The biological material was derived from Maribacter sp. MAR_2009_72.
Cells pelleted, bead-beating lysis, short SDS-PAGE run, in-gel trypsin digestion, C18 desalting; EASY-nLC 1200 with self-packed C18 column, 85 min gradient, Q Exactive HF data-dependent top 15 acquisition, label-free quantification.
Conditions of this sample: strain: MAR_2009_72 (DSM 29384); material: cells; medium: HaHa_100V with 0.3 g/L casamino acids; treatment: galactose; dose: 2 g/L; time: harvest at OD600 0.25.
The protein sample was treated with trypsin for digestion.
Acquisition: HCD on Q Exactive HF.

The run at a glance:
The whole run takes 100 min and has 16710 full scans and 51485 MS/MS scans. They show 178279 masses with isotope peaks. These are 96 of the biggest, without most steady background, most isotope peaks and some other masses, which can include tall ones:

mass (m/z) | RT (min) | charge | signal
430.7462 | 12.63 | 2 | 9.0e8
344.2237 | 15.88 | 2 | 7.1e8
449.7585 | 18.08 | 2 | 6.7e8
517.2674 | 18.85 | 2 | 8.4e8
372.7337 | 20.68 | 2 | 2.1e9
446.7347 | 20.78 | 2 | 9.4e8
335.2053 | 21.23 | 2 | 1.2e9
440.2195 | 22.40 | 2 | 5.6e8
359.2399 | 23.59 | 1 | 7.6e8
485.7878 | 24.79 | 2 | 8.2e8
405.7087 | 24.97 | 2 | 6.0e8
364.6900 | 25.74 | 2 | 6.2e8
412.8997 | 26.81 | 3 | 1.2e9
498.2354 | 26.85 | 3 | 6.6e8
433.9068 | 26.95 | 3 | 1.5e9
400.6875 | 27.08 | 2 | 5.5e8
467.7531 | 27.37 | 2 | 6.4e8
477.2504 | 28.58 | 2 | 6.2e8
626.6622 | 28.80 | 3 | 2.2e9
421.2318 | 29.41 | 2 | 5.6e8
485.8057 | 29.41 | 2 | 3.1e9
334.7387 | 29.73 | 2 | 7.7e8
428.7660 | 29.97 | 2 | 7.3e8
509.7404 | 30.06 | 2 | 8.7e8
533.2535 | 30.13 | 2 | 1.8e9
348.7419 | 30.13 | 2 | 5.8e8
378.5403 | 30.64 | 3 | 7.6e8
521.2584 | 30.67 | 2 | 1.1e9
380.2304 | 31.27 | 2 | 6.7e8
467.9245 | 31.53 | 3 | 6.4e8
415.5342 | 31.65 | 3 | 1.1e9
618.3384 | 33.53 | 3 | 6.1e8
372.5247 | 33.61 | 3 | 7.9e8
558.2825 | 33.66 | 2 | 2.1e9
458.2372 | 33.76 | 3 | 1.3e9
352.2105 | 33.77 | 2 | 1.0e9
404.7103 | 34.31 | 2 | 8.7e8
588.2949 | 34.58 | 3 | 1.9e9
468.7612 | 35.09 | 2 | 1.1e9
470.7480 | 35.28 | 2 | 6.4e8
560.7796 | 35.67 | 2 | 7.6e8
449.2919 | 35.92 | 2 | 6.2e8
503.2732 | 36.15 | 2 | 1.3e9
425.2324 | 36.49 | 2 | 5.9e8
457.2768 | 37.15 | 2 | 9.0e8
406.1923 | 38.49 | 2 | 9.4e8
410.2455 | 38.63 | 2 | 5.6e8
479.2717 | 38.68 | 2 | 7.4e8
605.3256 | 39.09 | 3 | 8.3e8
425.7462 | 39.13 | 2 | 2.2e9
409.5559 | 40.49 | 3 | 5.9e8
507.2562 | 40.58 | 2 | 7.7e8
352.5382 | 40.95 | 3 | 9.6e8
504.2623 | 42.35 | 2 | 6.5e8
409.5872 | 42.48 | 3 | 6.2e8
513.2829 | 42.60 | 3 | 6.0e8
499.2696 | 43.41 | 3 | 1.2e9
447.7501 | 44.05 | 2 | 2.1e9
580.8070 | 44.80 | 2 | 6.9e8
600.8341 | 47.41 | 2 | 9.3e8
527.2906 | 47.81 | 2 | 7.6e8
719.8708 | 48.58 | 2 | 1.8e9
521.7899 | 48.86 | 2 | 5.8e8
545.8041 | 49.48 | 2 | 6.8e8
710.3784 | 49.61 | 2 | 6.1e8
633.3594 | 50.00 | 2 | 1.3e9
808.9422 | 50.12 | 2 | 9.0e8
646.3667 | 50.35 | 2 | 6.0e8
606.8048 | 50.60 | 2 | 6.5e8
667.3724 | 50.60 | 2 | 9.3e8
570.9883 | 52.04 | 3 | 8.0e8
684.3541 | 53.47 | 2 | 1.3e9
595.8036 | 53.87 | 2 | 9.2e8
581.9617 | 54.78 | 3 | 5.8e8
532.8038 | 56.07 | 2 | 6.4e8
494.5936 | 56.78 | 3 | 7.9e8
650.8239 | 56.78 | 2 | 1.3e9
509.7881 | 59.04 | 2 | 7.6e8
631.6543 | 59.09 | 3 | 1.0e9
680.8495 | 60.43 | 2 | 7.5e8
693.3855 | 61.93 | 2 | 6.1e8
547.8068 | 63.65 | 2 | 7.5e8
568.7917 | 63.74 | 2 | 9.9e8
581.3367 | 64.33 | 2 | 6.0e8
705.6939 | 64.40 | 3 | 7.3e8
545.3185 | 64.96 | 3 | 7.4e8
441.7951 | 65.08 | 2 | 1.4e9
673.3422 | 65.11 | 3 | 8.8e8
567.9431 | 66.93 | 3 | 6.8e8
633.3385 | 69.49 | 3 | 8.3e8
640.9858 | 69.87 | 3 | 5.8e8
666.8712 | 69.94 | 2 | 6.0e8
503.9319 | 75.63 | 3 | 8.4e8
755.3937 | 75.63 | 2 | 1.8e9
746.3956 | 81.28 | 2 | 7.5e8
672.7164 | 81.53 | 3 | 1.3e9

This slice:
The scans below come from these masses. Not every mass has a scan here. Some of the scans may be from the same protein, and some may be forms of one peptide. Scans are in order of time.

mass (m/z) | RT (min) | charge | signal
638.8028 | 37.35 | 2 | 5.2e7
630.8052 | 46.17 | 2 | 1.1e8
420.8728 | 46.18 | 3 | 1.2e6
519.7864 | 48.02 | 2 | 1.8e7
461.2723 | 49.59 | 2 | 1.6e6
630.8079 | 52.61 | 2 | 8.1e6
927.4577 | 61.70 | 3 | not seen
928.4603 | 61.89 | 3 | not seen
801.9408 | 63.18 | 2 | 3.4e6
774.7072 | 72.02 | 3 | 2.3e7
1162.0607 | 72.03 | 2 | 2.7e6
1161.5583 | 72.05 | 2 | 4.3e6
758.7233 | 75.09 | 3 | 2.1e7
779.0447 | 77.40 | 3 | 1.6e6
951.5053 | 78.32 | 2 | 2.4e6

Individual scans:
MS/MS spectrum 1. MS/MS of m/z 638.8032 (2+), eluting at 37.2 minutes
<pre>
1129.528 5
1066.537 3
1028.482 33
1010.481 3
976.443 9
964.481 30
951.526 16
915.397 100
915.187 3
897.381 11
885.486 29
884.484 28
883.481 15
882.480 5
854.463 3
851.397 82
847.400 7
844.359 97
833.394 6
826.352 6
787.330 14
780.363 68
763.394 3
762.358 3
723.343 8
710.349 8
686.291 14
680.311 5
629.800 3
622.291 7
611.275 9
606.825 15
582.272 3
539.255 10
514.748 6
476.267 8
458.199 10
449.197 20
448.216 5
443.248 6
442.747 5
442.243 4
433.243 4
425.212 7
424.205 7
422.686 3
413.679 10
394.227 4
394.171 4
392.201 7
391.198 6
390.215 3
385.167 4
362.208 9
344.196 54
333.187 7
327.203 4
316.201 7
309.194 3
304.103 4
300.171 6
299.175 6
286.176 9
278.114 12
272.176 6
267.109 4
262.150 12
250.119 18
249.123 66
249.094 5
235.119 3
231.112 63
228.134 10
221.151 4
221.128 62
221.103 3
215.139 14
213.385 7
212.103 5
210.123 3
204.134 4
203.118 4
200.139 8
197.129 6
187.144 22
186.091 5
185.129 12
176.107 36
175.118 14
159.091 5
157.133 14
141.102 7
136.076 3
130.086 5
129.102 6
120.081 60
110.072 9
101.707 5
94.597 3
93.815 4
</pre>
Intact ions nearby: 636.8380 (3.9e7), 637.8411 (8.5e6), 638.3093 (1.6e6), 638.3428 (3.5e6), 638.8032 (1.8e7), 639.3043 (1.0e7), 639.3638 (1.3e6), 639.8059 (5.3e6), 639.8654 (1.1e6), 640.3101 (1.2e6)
Fragment matches: 120.081 [Imm-F], 136.076 [Imm-Y], 157.133 [int IA-CO], 175.118 [y1], 185.129 [int IA], 187.144 [int TI-CO], 197.129 [int TI-H2O], 215.139 [int TI], 221.128 [a2], 231.112 [b2-H2O], 249.123 [b2], 250.119 [int NY-CO], 262.150 [y2], 278.114 [int NY], 286.176 [int TIA], 344.196 [b3-H2O], 362.208 [b3], 385.167 [y6-H2O^2+], 394.171 [y6^2+], 413.679 [y7-H2O^2+], 422.686 [y7^2+], 425.212 [y3], 433.243 [b4], 449.197 [y8-H2O^2+], 458.199 [y8^2+], 514.748 [y9^2+], 539.255 [y4], 622.291 [y5-CH4SO], 629.800 [parent-H2O^2+], 686.291 [y5], 723.343 [y6-CH4SO], 780.363 [y7-CH4SO], 787.330 [y6], 826.352 [y7-H2O], 844.359 [y7], 851.397 [y8-CH4SO], 897.381 [y8-H2O], 915.397 [y8], 964.481 [y9-CH4SO], 1010.481 [y9-H2O], 1028.482 [y9], 1129.528 [y10]
Assignment: FTIAGTM[Oxidation]NYSR
Probability: 0.99

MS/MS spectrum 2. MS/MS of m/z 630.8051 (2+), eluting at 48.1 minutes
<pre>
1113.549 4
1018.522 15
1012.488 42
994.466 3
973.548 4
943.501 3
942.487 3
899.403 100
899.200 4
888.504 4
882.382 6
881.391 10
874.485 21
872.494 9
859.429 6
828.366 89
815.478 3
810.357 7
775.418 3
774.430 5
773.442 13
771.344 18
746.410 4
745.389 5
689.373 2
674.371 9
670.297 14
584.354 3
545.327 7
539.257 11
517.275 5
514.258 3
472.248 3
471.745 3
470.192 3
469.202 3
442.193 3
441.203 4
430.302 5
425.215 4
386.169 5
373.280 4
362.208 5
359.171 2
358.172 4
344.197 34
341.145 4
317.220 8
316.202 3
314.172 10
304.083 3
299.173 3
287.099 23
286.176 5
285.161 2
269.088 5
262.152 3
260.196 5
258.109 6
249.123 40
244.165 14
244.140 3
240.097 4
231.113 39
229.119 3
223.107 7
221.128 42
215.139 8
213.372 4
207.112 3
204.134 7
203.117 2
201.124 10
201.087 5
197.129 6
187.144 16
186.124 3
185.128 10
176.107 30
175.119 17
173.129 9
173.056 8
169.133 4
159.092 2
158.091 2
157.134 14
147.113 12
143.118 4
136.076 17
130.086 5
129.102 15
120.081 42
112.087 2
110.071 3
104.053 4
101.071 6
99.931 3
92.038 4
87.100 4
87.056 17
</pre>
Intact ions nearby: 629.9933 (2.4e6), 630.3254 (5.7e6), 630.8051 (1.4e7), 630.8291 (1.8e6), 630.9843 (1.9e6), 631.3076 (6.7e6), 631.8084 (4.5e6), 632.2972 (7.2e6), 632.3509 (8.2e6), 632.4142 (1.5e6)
Against scan 1, the neutral mass is about 16.00 Da lighter. Recurring here: scan 1's b2, b3, y1, y2, y3 and y4. Moved by the same mass: that scan's y5 to 670.297, y6 to 771.344, y7 to 828.366, y8 to 899.403, y9 to 1012.488.
Fragment matches: 87.056 [Imm-N], 104.053 [Imm-M], 112.087 [Imm-R-NH3], 120.081 [Imm-F], 136.076 [Imm-Y], 157.134 [int IA-CO], 158.091 [y1-NH3], 175.119 [y1], 185.128 [int IA], 187.144 [int TI-CO], 197.129 [int TI-H2O], 215.139 [int TI], 221.128 [a2], 231.113 [b2-H2O], 244.140 [y2-H2O], 249.123 [b2], 262.152 [y2], 286.176 [int TIA], 344.197 [b3-H2O], 362.208 [b3], 425.215 [y3], 441.203 [y8-H2O^2+], 539.257 [y4], 670.297 [y5], 771.344 [y6], 810.357 [y7-H2O], 828.366 [y7], 881.391 [y8-H2O], 882.382 [y8-NH3], 899.403 [y8], 1012.488 [y9]
Assignment: FTIAGTMNYSR
Probability: 0.99

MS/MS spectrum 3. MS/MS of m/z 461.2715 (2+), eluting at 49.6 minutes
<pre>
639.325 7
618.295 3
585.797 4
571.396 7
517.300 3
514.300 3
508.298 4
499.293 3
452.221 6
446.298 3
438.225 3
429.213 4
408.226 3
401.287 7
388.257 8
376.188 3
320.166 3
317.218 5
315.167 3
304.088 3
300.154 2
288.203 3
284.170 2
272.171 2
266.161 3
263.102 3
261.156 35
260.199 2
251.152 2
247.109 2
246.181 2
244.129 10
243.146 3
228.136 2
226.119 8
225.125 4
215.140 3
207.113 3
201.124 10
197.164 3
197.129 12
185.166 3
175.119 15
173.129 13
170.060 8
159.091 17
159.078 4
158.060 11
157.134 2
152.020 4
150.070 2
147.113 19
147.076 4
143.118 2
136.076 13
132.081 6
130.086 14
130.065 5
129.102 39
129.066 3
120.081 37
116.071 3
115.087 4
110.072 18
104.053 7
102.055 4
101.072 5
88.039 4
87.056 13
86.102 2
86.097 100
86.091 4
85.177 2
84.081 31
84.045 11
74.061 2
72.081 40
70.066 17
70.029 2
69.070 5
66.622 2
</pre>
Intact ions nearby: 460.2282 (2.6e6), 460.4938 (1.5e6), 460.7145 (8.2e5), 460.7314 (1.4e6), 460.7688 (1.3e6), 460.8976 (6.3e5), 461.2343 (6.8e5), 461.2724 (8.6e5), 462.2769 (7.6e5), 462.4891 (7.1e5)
Fragment matches: no assignments
Assignment: no reliable match

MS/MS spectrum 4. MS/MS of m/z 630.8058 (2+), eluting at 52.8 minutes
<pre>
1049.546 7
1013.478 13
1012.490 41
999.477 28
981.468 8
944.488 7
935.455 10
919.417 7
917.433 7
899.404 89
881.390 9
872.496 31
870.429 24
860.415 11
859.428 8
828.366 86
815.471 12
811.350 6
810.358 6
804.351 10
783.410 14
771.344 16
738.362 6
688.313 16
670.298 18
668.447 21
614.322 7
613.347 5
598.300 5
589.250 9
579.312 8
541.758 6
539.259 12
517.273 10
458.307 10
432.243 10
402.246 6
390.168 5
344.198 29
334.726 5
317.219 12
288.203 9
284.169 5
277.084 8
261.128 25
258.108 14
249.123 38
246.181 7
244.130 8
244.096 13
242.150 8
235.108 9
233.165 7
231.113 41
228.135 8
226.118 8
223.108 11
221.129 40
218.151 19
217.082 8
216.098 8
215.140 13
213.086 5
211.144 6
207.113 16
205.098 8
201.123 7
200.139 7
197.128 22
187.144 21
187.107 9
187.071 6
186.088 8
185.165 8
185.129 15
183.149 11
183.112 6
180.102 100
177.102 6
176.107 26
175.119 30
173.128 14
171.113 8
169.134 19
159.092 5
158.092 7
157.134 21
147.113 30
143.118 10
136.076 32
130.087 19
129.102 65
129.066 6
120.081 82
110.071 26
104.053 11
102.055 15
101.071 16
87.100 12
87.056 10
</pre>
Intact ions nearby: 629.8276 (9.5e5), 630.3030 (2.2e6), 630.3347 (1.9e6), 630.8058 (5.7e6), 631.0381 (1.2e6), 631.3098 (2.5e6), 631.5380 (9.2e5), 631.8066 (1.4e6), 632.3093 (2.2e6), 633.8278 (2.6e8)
Same precursor as scan 2, but 5 min later. Shared peaks include scan 2's b2, y1, y4, y5, y6, y7, y8 and y9.
Fragment matches: 87.056 [Imm-N], 104.053 [Imm-M], 120.081 [Imm-F], 136.076 [Imm-Y], 158.092 [y1-NH3], 175.119 [y1], 221.129 [a2], 231.113 [b2-H2O], 242.150 [int IAG], 249.123 [b2], 344.198 [b3-H2O], 539.259 [y4], 670.298 [y5], 771.344 [y6], 810.358 [y7-H2O], 828.366 [y7], 881.390 [y8-H2O], 899.404 [y8], 1012.490 [y9]
Assignment: FTIAGTMNYSR
Probability: 0.99

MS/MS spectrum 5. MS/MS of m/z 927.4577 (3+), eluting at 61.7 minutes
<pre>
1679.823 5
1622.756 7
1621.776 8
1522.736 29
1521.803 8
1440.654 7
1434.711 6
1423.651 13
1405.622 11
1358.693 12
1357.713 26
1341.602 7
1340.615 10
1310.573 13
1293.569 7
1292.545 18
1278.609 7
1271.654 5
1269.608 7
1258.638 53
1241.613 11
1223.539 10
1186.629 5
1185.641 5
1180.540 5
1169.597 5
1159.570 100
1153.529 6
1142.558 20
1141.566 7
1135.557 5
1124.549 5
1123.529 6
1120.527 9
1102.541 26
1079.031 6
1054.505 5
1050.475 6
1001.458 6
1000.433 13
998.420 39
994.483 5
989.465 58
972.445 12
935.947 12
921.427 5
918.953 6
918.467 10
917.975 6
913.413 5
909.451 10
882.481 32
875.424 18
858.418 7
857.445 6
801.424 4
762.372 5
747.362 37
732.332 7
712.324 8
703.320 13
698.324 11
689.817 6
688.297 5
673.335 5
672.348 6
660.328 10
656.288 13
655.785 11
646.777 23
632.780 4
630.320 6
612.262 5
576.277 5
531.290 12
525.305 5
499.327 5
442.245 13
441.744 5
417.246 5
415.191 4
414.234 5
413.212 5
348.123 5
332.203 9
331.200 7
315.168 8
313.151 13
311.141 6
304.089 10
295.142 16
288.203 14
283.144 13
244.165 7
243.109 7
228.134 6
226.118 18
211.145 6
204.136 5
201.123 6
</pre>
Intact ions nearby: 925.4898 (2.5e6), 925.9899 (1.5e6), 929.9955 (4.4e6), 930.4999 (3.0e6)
Fragment matches: 201.123 [int SI], 226.118 [int PQ], 228.134 [int IN], 243.109 [int NQ], 283.144 [a2], 288.203 [y2], 295.142 [int PQS-H2O], 311.141 [b2], 313.151 [int PQS], 413.212 [int GINQ], 417.246 [y3], 525.305 [int PQSIV], 531.290 [y4], 612.262 [b10^2+], 646.777 [b11-H2O^2+], 655.785 [b11^2+], 656.288 [b11^2+ 13C], 660.328 [y5], 703.320 [b12-H2O^2+], 712.324 [b12^2+], 747.362 [y6], 875.424 [y7], 972.445 [y8-NH3], 989.465 [y8], 998.420 [b8], 1102.541 [y9], 1141.566 [y10-H2O], 1142.558 [y10-NH3], 1159.570 [y10], 1223.539 [b10], 1241.613 [y11-NH3], 1258.638 [y11], 1292.545 [b11-H2O], 1310.573 [b11], 1357.713 [y12], 1405.622 [b12-H2O], 1423.651 [b12], 1522.736 [b13], 1621.776 [b14]
Assignment: FYSQFHGMPQSIVVGINQSENELR
Probability: 0.99

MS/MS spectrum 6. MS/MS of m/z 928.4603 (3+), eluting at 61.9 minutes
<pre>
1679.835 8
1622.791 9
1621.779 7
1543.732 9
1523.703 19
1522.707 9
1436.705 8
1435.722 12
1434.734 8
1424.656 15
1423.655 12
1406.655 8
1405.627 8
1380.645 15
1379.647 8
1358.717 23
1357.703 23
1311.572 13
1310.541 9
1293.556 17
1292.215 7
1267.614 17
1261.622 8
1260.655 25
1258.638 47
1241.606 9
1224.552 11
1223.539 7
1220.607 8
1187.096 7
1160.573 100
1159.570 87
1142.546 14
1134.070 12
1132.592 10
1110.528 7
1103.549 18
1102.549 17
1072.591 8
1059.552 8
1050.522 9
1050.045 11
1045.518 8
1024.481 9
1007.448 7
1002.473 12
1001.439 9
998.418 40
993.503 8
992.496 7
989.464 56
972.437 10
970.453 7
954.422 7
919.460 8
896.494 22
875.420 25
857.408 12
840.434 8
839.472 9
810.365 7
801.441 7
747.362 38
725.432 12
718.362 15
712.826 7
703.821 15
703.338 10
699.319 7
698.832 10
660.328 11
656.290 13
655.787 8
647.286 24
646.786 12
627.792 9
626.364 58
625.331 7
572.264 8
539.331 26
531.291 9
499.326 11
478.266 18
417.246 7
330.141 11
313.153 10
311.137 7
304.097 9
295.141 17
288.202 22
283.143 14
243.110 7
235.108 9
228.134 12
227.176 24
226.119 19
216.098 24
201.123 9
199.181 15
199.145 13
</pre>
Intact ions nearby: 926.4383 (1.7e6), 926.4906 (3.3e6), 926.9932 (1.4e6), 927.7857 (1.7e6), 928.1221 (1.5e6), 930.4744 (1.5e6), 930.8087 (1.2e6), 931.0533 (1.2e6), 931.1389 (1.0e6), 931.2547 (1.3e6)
Fragment matches: 283.143 [a2], 288.202 [y2], 295.141 [int PQS-H2O], 311.137 [b2], 313.153 [int PQS], 330.141 [int NQS], 417.246 [y3], 531.291 [y4], 646.786 [b11-H2O^2+], 647.286 [b11-H2O^2+ 13C], 655.787 [b11^2+], 656.290 [b11^2+ 13C], 660.328 [y5], 703.821 [b12-NH3^2+], 747.362 [y6], 810.365 [b6], 857.408 [y7-H2O], 875.420 [y7], 972.437 [y8-NH3], 989.464 [y8], 998.418 [b8], 1045.518 [y19-H2O^2+], 1102.549 [y9], 1103.549 [y9 13C], 1142.546 [y10-NH3], 1159.570 [y10], 1160.573 [y10 13C], 1223.539 [b10], 1224.552 [b10 13C], 1241.606 [y11-NH3], 1258.638 [y11], 1310.541 [b11], 1357.703 [y12], 1358.717 [y12 13C], 1405.627 [b12-H2O], 1423.655 [b12], 1424.656 [b12 13C], 1522.707 [b13], 1523.703 [b13 13C], 1621.779 [b14], 1622.791 [b14 13C]
Assignment: FYSQFHGMPQSIVVGINQSENELR isolated at M+3
Probability: 0.99

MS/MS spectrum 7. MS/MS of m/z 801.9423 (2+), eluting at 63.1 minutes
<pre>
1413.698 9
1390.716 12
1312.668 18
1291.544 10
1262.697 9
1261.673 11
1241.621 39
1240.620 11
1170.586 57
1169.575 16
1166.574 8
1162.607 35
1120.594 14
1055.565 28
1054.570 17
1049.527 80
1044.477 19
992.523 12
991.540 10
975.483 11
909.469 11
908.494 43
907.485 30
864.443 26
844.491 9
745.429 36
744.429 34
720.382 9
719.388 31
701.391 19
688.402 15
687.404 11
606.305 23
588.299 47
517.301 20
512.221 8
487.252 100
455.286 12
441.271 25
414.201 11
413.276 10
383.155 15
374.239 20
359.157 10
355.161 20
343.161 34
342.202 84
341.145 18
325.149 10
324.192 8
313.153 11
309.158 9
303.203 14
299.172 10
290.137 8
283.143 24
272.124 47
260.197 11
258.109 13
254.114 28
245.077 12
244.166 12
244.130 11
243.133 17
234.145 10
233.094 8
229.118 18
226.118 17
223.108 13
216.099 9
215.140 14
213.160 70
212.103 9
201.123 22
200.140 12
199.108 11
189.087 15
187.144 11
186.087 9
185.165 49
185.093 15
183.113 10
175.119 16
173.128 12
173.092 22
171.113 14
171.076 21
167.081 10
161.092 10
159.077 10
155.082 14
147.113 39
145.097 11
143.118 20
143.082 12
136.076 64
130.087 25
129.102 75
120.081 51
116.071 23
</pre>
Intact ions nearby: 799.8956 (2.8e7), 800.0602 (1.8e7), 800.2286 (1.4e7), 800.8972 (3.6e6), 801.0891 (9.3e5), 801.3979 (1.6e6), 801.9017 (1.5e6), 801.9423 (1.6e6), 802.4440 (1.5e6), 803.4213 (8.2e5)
Fragment matches: 129.102 [y1-H2O], 130.087 [y1-NH3], 136.076 [Imm-Y], 147.113 [y1], 185.165 [a2], 213.160 [b2], 299.172 [int LGQ], 313.153 [int TPN], 324.192 [b3-H2O], 341.145 [int PNE], 342.202 [b3], 413.276 [a4], 441.271 [b4], 455.286 [int LEVL], 487.252 [y4], 588.299 [y5], 864.443 [y7], 975.483 [y8-NH3], 1049.527 [y9], 1162.607 [y10], 1261.673 [y11], 1390.716 [y12]
Assignment: VLEVLGQYITPNEK
Probability: 0.99

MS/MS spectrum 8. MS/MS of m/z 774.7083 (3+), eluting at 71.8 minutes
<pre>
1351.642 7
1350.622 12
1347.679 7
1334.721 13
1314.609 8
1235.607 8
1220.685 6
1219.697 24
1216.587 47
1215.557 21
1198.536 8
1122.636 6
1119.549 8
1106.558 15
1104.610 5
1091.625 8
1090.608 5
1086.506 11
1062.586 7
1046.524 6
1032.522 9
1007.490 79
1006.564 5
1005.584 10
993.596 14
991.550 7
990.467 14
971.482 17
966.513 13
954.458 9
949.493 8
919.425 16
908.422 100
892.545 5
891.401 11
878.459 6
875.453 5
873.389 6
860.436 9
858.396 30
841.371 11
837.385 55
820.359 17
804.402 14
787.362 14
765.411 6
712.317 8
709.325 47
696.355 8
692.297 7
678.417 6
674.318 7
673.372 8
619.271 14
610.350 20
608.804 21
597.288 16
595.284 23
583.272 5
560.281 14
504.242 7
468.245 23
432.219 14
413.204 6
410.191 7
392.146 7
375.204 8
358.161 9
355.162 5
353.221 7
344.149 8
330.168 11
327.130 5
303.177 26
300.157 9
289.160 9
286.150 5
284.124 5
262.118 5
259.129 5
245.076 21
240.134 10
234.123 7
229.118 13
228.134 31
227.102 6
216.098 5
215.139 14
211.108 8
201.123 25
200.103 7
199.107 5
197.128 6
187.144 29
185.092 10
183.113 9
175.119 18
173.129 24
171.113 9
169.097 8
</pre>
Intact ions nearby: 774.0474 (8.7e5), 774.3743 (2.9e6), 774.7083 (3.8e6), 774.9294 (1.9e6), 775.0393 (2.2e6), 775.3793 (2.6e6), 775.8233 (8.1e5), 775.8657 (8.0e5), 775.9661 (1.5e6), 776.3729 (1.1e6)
Fragment matches: 169.097 [int PA], 171.113 [int VA], 175.119 [y1], 200.103 [int AQ], 201.123 [int LD-CO], 211.108 [b2-NH3], 228.134 [b2], 229.118 [int LD], 234.123 [int NF-CO], 240.134 [int PAA], 245.076 [int ED], 262.118 [int NF], 284.124 [int DPA], 286.150 [y2-NH3], 300.157 [int ALD], 303.177 [y2], 353.221 [int PAAL], 355.162 [y5^2+], 358.161 [int LDE], 375.204 [b3], 392.146 [int FED], 410.191 [y6-H2O^2+], 432.219 [y3], 468.245 [int PAALD], 504.242 [b4], 595.284 [y4], 597.288 [int PAALDE], 619.271 [b5], 692.297 [y5-NH3], 709.325 [y5], 787.362 [b7], 820.359 [y6-NH3], 837.385 [y6], 841.371 [b8-NH3], 858.396 [b8], 891.401 [y7-NH3], 908.422 [y7], 954.458 [b9-NH3], 971.482 [b9], 990.467 [y8-NH3], 1007.490 [y8], 1086.506 [b10], 1106.558 [y9], 1198.536 [b11-NH3], 1215.557 [b11], 1235.607 [y10], 1314.609 [b12], 1350.622 [y11]
Assignment: LNFEDPAALDEVVAQNYEQR isolated at M+1
Probability: 0.99

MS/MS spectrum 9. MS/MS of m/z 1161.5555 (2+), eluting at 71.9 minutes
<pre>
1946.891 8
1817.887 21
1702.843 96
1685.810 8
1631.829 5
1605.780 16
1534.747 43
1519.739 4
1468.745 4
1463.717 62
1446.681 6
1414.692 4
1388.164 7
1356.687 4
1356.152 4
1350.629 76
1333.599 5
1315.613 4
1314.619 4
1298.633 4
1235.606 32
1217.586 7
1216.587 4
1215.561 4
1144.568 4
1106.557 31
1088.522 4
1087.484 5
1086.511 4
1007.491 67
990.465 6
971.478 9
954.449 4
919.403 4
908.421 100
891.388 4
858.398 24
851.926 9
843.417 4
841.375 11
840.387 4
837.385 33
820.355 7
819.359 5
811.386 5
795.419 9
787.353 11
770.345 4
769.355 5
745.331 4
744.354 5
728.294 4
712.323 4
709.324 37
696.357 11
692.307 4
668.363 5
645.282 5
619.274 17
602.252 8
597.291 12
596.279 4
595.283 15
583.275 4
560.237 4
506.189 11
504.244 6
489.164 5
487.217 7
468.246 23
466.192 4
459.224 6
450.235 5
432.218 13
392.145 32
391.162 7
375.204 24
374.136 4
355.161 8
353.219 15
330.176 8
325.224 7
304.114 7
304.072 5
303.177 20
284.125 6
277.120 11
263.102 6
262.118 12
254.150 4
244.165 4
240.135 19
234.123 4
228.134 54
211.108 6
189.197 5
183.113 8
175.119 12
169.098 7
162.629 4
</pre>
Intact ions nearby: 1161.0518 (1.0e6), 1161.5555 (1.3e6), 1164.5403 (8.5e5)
Fragment matches: 169.098 [int PA], 175.119 [y1], 211.108 [b2-NH3], 228.134 [b2], 234.123 [int NF-CO], 240.135 [int PAA], 262.118 [int NF], 277.120 [int FE], 284.125 [int DPA], 303.177 [y2], 353.219 [int PAAL], 355.161 [int DPAA], 374.136 [int FED-H2O], 375.204 [b3], 391.162 [int NFE], 392.145 [int FED], 432.218 [y3], 468.246 [int PAALD], 487.217 [b4-NH3], 504.244 [b4], 506.189 [int NFED], 595.283 [y4], 597.291 [int PAALDE], 602.252 [b5-NH3], 619.274 [b5], 692.307 [y5-NH3], 709.324 [y5], 769.355 [b7-H2O], 770.345 [b7-NH3], 787.353 [b7], 820.355 [y6-NH3], 837.385 [y6], 840.387 [b8-H2O], 841.375 [b8-NH3], 843.417 [y15-NH3^2+], 851.926 [y15^2+], 858.398 [b8], 891.388 [y7-NH3], 908.421 [y7], 954.449 [b9-NH3], 971.478 [b9], 990.465 [y8-NH3], 1007.491 [y8], 1086.511 [b10], 1106.557 [y9], 1215.561 [b11], 1217.586 [y10-H2O], 1235.606 [y10], 1314.619 [b12], 1315.613 [b12 13C], 1333.599 [y11-NH3], 1350.629 [y11], 1446.681 [y12-NH3], 1463.717 [y12], 1534.747 [y13], 1605.780 [y14], 1685.810 [y15-NH3], 1702.843 [y15], 1817.887 [y16], 1946.891 [y17]
Assignment: LNFEDPAALDEVVAQNYEQR isolated at M+1
Probability: 0.99

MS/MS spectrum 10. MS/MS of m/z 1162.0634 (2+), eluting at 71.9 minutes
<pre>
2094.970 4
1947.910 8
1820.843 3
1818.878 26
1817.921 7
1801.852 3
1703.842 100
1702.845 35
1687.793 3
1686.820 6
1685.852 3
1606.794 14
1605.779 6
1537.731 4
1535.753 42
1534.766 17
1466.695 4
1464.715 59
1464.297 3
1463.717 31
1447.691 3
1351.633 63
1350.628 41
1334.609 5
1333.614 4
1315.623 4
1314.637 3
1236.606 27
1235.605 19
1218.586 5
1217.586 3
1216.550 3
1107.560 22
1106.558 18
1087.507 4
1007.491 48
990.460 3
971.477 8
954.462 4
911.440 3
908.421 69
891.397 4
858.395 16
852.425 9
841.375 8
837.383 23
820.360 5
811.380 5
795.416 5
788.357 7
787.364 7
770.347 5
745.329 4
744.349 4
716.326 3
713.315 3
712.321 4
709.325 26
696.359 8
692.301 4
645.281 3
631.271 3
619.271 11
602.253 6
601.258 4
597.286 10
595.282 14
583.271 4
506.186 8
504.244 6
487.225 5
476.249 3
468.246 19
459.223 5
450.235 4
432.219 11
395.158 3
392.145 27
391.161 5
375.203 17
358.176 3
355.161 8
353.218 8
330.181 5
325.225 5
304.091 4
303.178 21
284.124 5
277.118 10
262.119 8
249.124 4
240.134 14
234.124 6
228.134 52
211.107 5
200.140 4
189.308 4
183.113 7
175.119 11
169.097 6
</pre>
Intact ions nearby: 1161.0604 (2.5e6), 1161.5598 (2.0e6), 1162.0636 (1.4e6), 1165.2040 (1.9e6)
Fragment matches: 169.097 [int PA], 175.119 [y1], 200.140 [a2], 211.107 [b2-NH3], 228.134 [b2], 234.124 [int NF-CO], 240.134 [int PAA], 249.124 [int FE-CO], 262.119 [int NF], 277.118 [int FE], 284.124 [int DPA], 303.178 [y2], 353.218 [int PAAL], 355.161 [int DPAA], 358.176 [b3-NH3], 375.203 [b3], 391.161 [int NFE], 392.145 [int FED], 432.219 [y3], 468.246 [int PAALD], 476.249 [a4], 487.225 [b4-NH3], 504.244 [b4], 506.186 [int NFED], 595.282 [y4], 597.286 [int PAALDE], 601.258 [b5-H2O], 602.253 [b5-NH3], 619.271 [b5], 692.301 [y5-NH3], 709.325 [y5], 716.326 [b6], 787.364 [b7], 820.360 [y6-NH3], 837.383 [y6], 841.375 [b8-NH3], 858.395 [b8], 891.397 [y7-NH3], 908.421 [y7], 954.462 [b9-NH3], 971.477 [b9], 990.460 [y8-NH3], 1007.491 [y8], 1106.558 [y9], 1107.560 [y9 13C], 1217.586 [y10-H2O], 1218.586 [y10-NH3], 1235.605 [y10], 1236.606 [y10 13C], 1314.637 [b12], 1333.614 [y11-NH3], 1334.609 [y11-NH3 13C], 1350.628 [y11], 1351.633 [y11 13C], 1463.717 [y12], 1464.715 [y12 13C], 1534.766 [y13], 1605.779 [y14], 1606.794 [y14 13C], 1702.845 [y15], 1703.842 [y15 13C]
Assignment: LNFEDPAALDEVVAQNYEQR isolated at M+2
Probability: 0.99

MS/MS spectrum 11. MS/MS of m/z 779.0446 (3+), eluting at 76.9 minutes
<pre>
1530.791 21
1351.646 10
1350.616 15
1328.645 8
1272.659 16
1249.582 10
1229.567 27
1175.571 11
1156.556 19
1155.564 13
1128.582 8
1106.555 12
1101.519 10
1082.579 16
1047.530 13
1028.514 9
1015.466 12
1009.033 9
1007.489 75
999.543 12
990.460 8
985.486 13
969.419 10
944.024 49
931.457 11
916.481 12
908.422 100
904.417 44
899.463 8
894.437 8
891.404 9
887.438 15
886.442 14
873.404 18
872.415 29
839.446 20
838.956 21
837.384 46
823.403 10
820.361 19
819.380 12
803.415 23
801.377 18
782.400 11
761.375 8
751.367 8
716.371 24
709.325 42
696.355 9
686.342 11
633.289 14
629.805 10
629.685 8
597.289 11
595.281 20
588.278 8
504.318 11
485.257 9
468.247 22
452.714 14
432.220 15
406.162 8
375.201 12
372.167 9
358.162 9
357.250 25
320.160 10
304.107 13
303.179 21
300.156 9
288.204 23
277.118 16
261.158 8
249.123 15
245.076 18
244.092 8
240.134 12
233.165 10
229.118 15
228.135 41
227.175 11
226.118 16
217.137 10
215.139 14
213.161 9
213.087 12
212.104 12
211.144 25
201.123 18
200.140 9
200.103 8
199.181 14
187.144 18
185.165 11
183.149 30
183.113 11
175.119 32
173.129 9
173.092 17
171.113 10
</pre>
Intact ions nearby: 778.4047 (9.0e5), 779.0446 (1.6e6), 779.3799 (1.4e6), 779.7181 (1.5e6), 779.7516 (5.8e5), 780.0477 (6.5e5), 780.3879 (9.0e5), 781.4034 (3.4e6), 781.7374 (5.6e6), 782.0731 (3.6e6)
Fragment matches: 175.119 [y1], 200.140 [a2], 228.135 [b2], 240.134 [int PAA], 300.156 [int ALD], 303.179 [y2], 358.162 [int LDE], 375.201 [b3], 406.162 [int FE[Methyl]D], 432.220 [y3], 468.247 [int PAALD], 595.281 [y4], 597.289 [int PAALDE], 633.289 [b5], 709.325 [y5], 801.377 [b7], 819.380 [y6-H2O], 820.361 [y6-NH3], 837.384 [y6], 872.415 [b8], 891.404 [y7-NH3], 908.422 [y7], 985.486 [b9], 990.460 [y8-NH3], 1007.489 [y8], 1106.555 [y9], 1229.567 [b11], 1328.645 [b12], 1350.616 [y11]
Assignment: LNFE[Methyl]DPAALDEVVAQNYEQR
Probability: 0.75
Alternative assignments: LNFED[Methyl]PAALDEVVAQNYEQR 0.15
Same sequence; the site is what is uncertain.

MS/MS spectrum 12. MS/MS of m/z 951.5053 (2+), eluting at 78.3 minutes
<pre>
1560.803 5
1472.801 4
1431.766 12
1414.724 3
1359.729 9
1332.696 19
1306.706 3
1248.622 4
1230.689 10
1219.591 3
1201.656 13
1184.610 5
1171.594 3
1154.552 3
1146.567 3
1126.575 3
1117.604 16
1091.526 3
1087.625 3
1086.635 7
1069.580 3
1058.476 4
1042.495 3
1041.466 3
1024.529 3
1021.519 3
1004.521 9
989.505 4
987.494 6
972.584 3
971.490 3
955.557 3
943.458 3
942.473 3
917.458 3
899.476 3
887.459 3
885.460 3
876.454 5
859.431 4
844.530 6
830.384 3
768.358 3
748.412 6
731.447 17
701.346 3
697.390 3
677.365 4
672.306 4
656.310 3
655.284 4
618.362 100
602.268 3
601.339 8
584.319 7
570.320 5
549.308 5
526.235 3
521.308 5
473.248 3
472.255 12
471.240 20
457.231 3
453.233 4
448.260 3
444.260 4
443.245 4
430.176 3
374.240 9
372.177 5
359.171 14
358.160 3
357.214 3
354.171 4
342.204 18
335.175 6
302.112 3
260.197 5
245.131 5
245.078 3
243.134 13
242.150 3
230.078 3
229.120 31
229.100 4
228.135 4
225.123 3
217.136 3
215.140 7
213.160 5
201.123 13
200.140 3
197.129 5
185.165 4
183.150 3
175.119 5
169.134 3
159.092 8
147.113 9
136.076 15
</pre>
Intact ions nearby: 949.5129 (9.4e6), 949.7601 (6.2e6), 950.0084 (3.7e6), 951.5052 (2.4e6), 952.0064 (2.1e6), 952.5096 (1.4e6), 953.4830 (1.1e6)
Fragment matches: 147.113 [y1], 200.140 [int NL-CO], 201.123 [a2], 215.140 [int EL-CO], 217.136 [int PF-CO], 225.123 [int EL-H2O], 228.135 [int NL], 229.120 [b2], 230.078 [int DN], 242.150 [int QL], 243.134 [int EL], 245.131 [int PF], 260.197 [y2], 342.204 [b3], 357.214 [y3-NH3], 359.171 [int PFN], 372.177 [int ELE], 374.240 [y3], 453.233 [b4-H2O], 471.240 [b4], 472.255 [int LPFN], 521.308 [y4], 570.320 [b5], 601.339 [y10^2+], 618.362 [y5], 701.346 [b6], 731.447 [y6], 844.530 [y7], 955.557 [y8-NH3], 972.584 [y8], 1041.466 [b9-NH3], 1058.476 [b9], 1086.635 [y9], 1154.552 [b10-NH3], 1201.656 [y10], 1332.696 [y11], 1414.724 [y12-NH3], 1431.766 [y12], 1560.803 [y13]
Assignment: VELEVMDNQLLPFNLK
Probability: 0.99

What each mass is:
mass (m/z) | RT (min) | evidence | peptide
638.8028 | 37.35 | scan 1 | FTIAGTM[Oxidation]NYSR
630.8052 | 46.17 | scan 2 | FTIAGTMNYSR
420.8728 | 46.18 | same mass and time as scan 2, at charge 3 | FTIAGTMNYSR
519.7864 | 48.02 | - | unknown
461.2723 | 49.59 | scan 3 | unknown
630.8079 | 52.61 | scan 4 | FTIAGTMNYSR
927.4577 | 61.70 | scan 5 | FYSQFHGMPQSIVVGINQSENELR
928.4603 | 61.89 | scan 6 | FYSQFHGMPQSIVVGINQSENELR isolated at M+3
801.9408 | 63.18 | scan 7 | VLEVLGQYITPNEK
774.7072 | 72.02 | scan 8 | LNFEDPAALDEVVAQNYEQR isolated at M+1
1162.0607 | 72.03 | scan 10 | LNFEDPAALDEVVAQNYEQR isolated at M+2
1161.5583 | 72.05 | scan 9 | LNFEDPAALDEVVAQNYEQR isolated at M+1
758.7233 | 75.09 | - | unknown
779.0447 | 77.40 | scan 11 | LNFE[Methyl]DPAALDEVVAQNYEQR (site uncertain)
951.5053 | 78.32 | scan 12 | VELEVMDNQLLPFNLK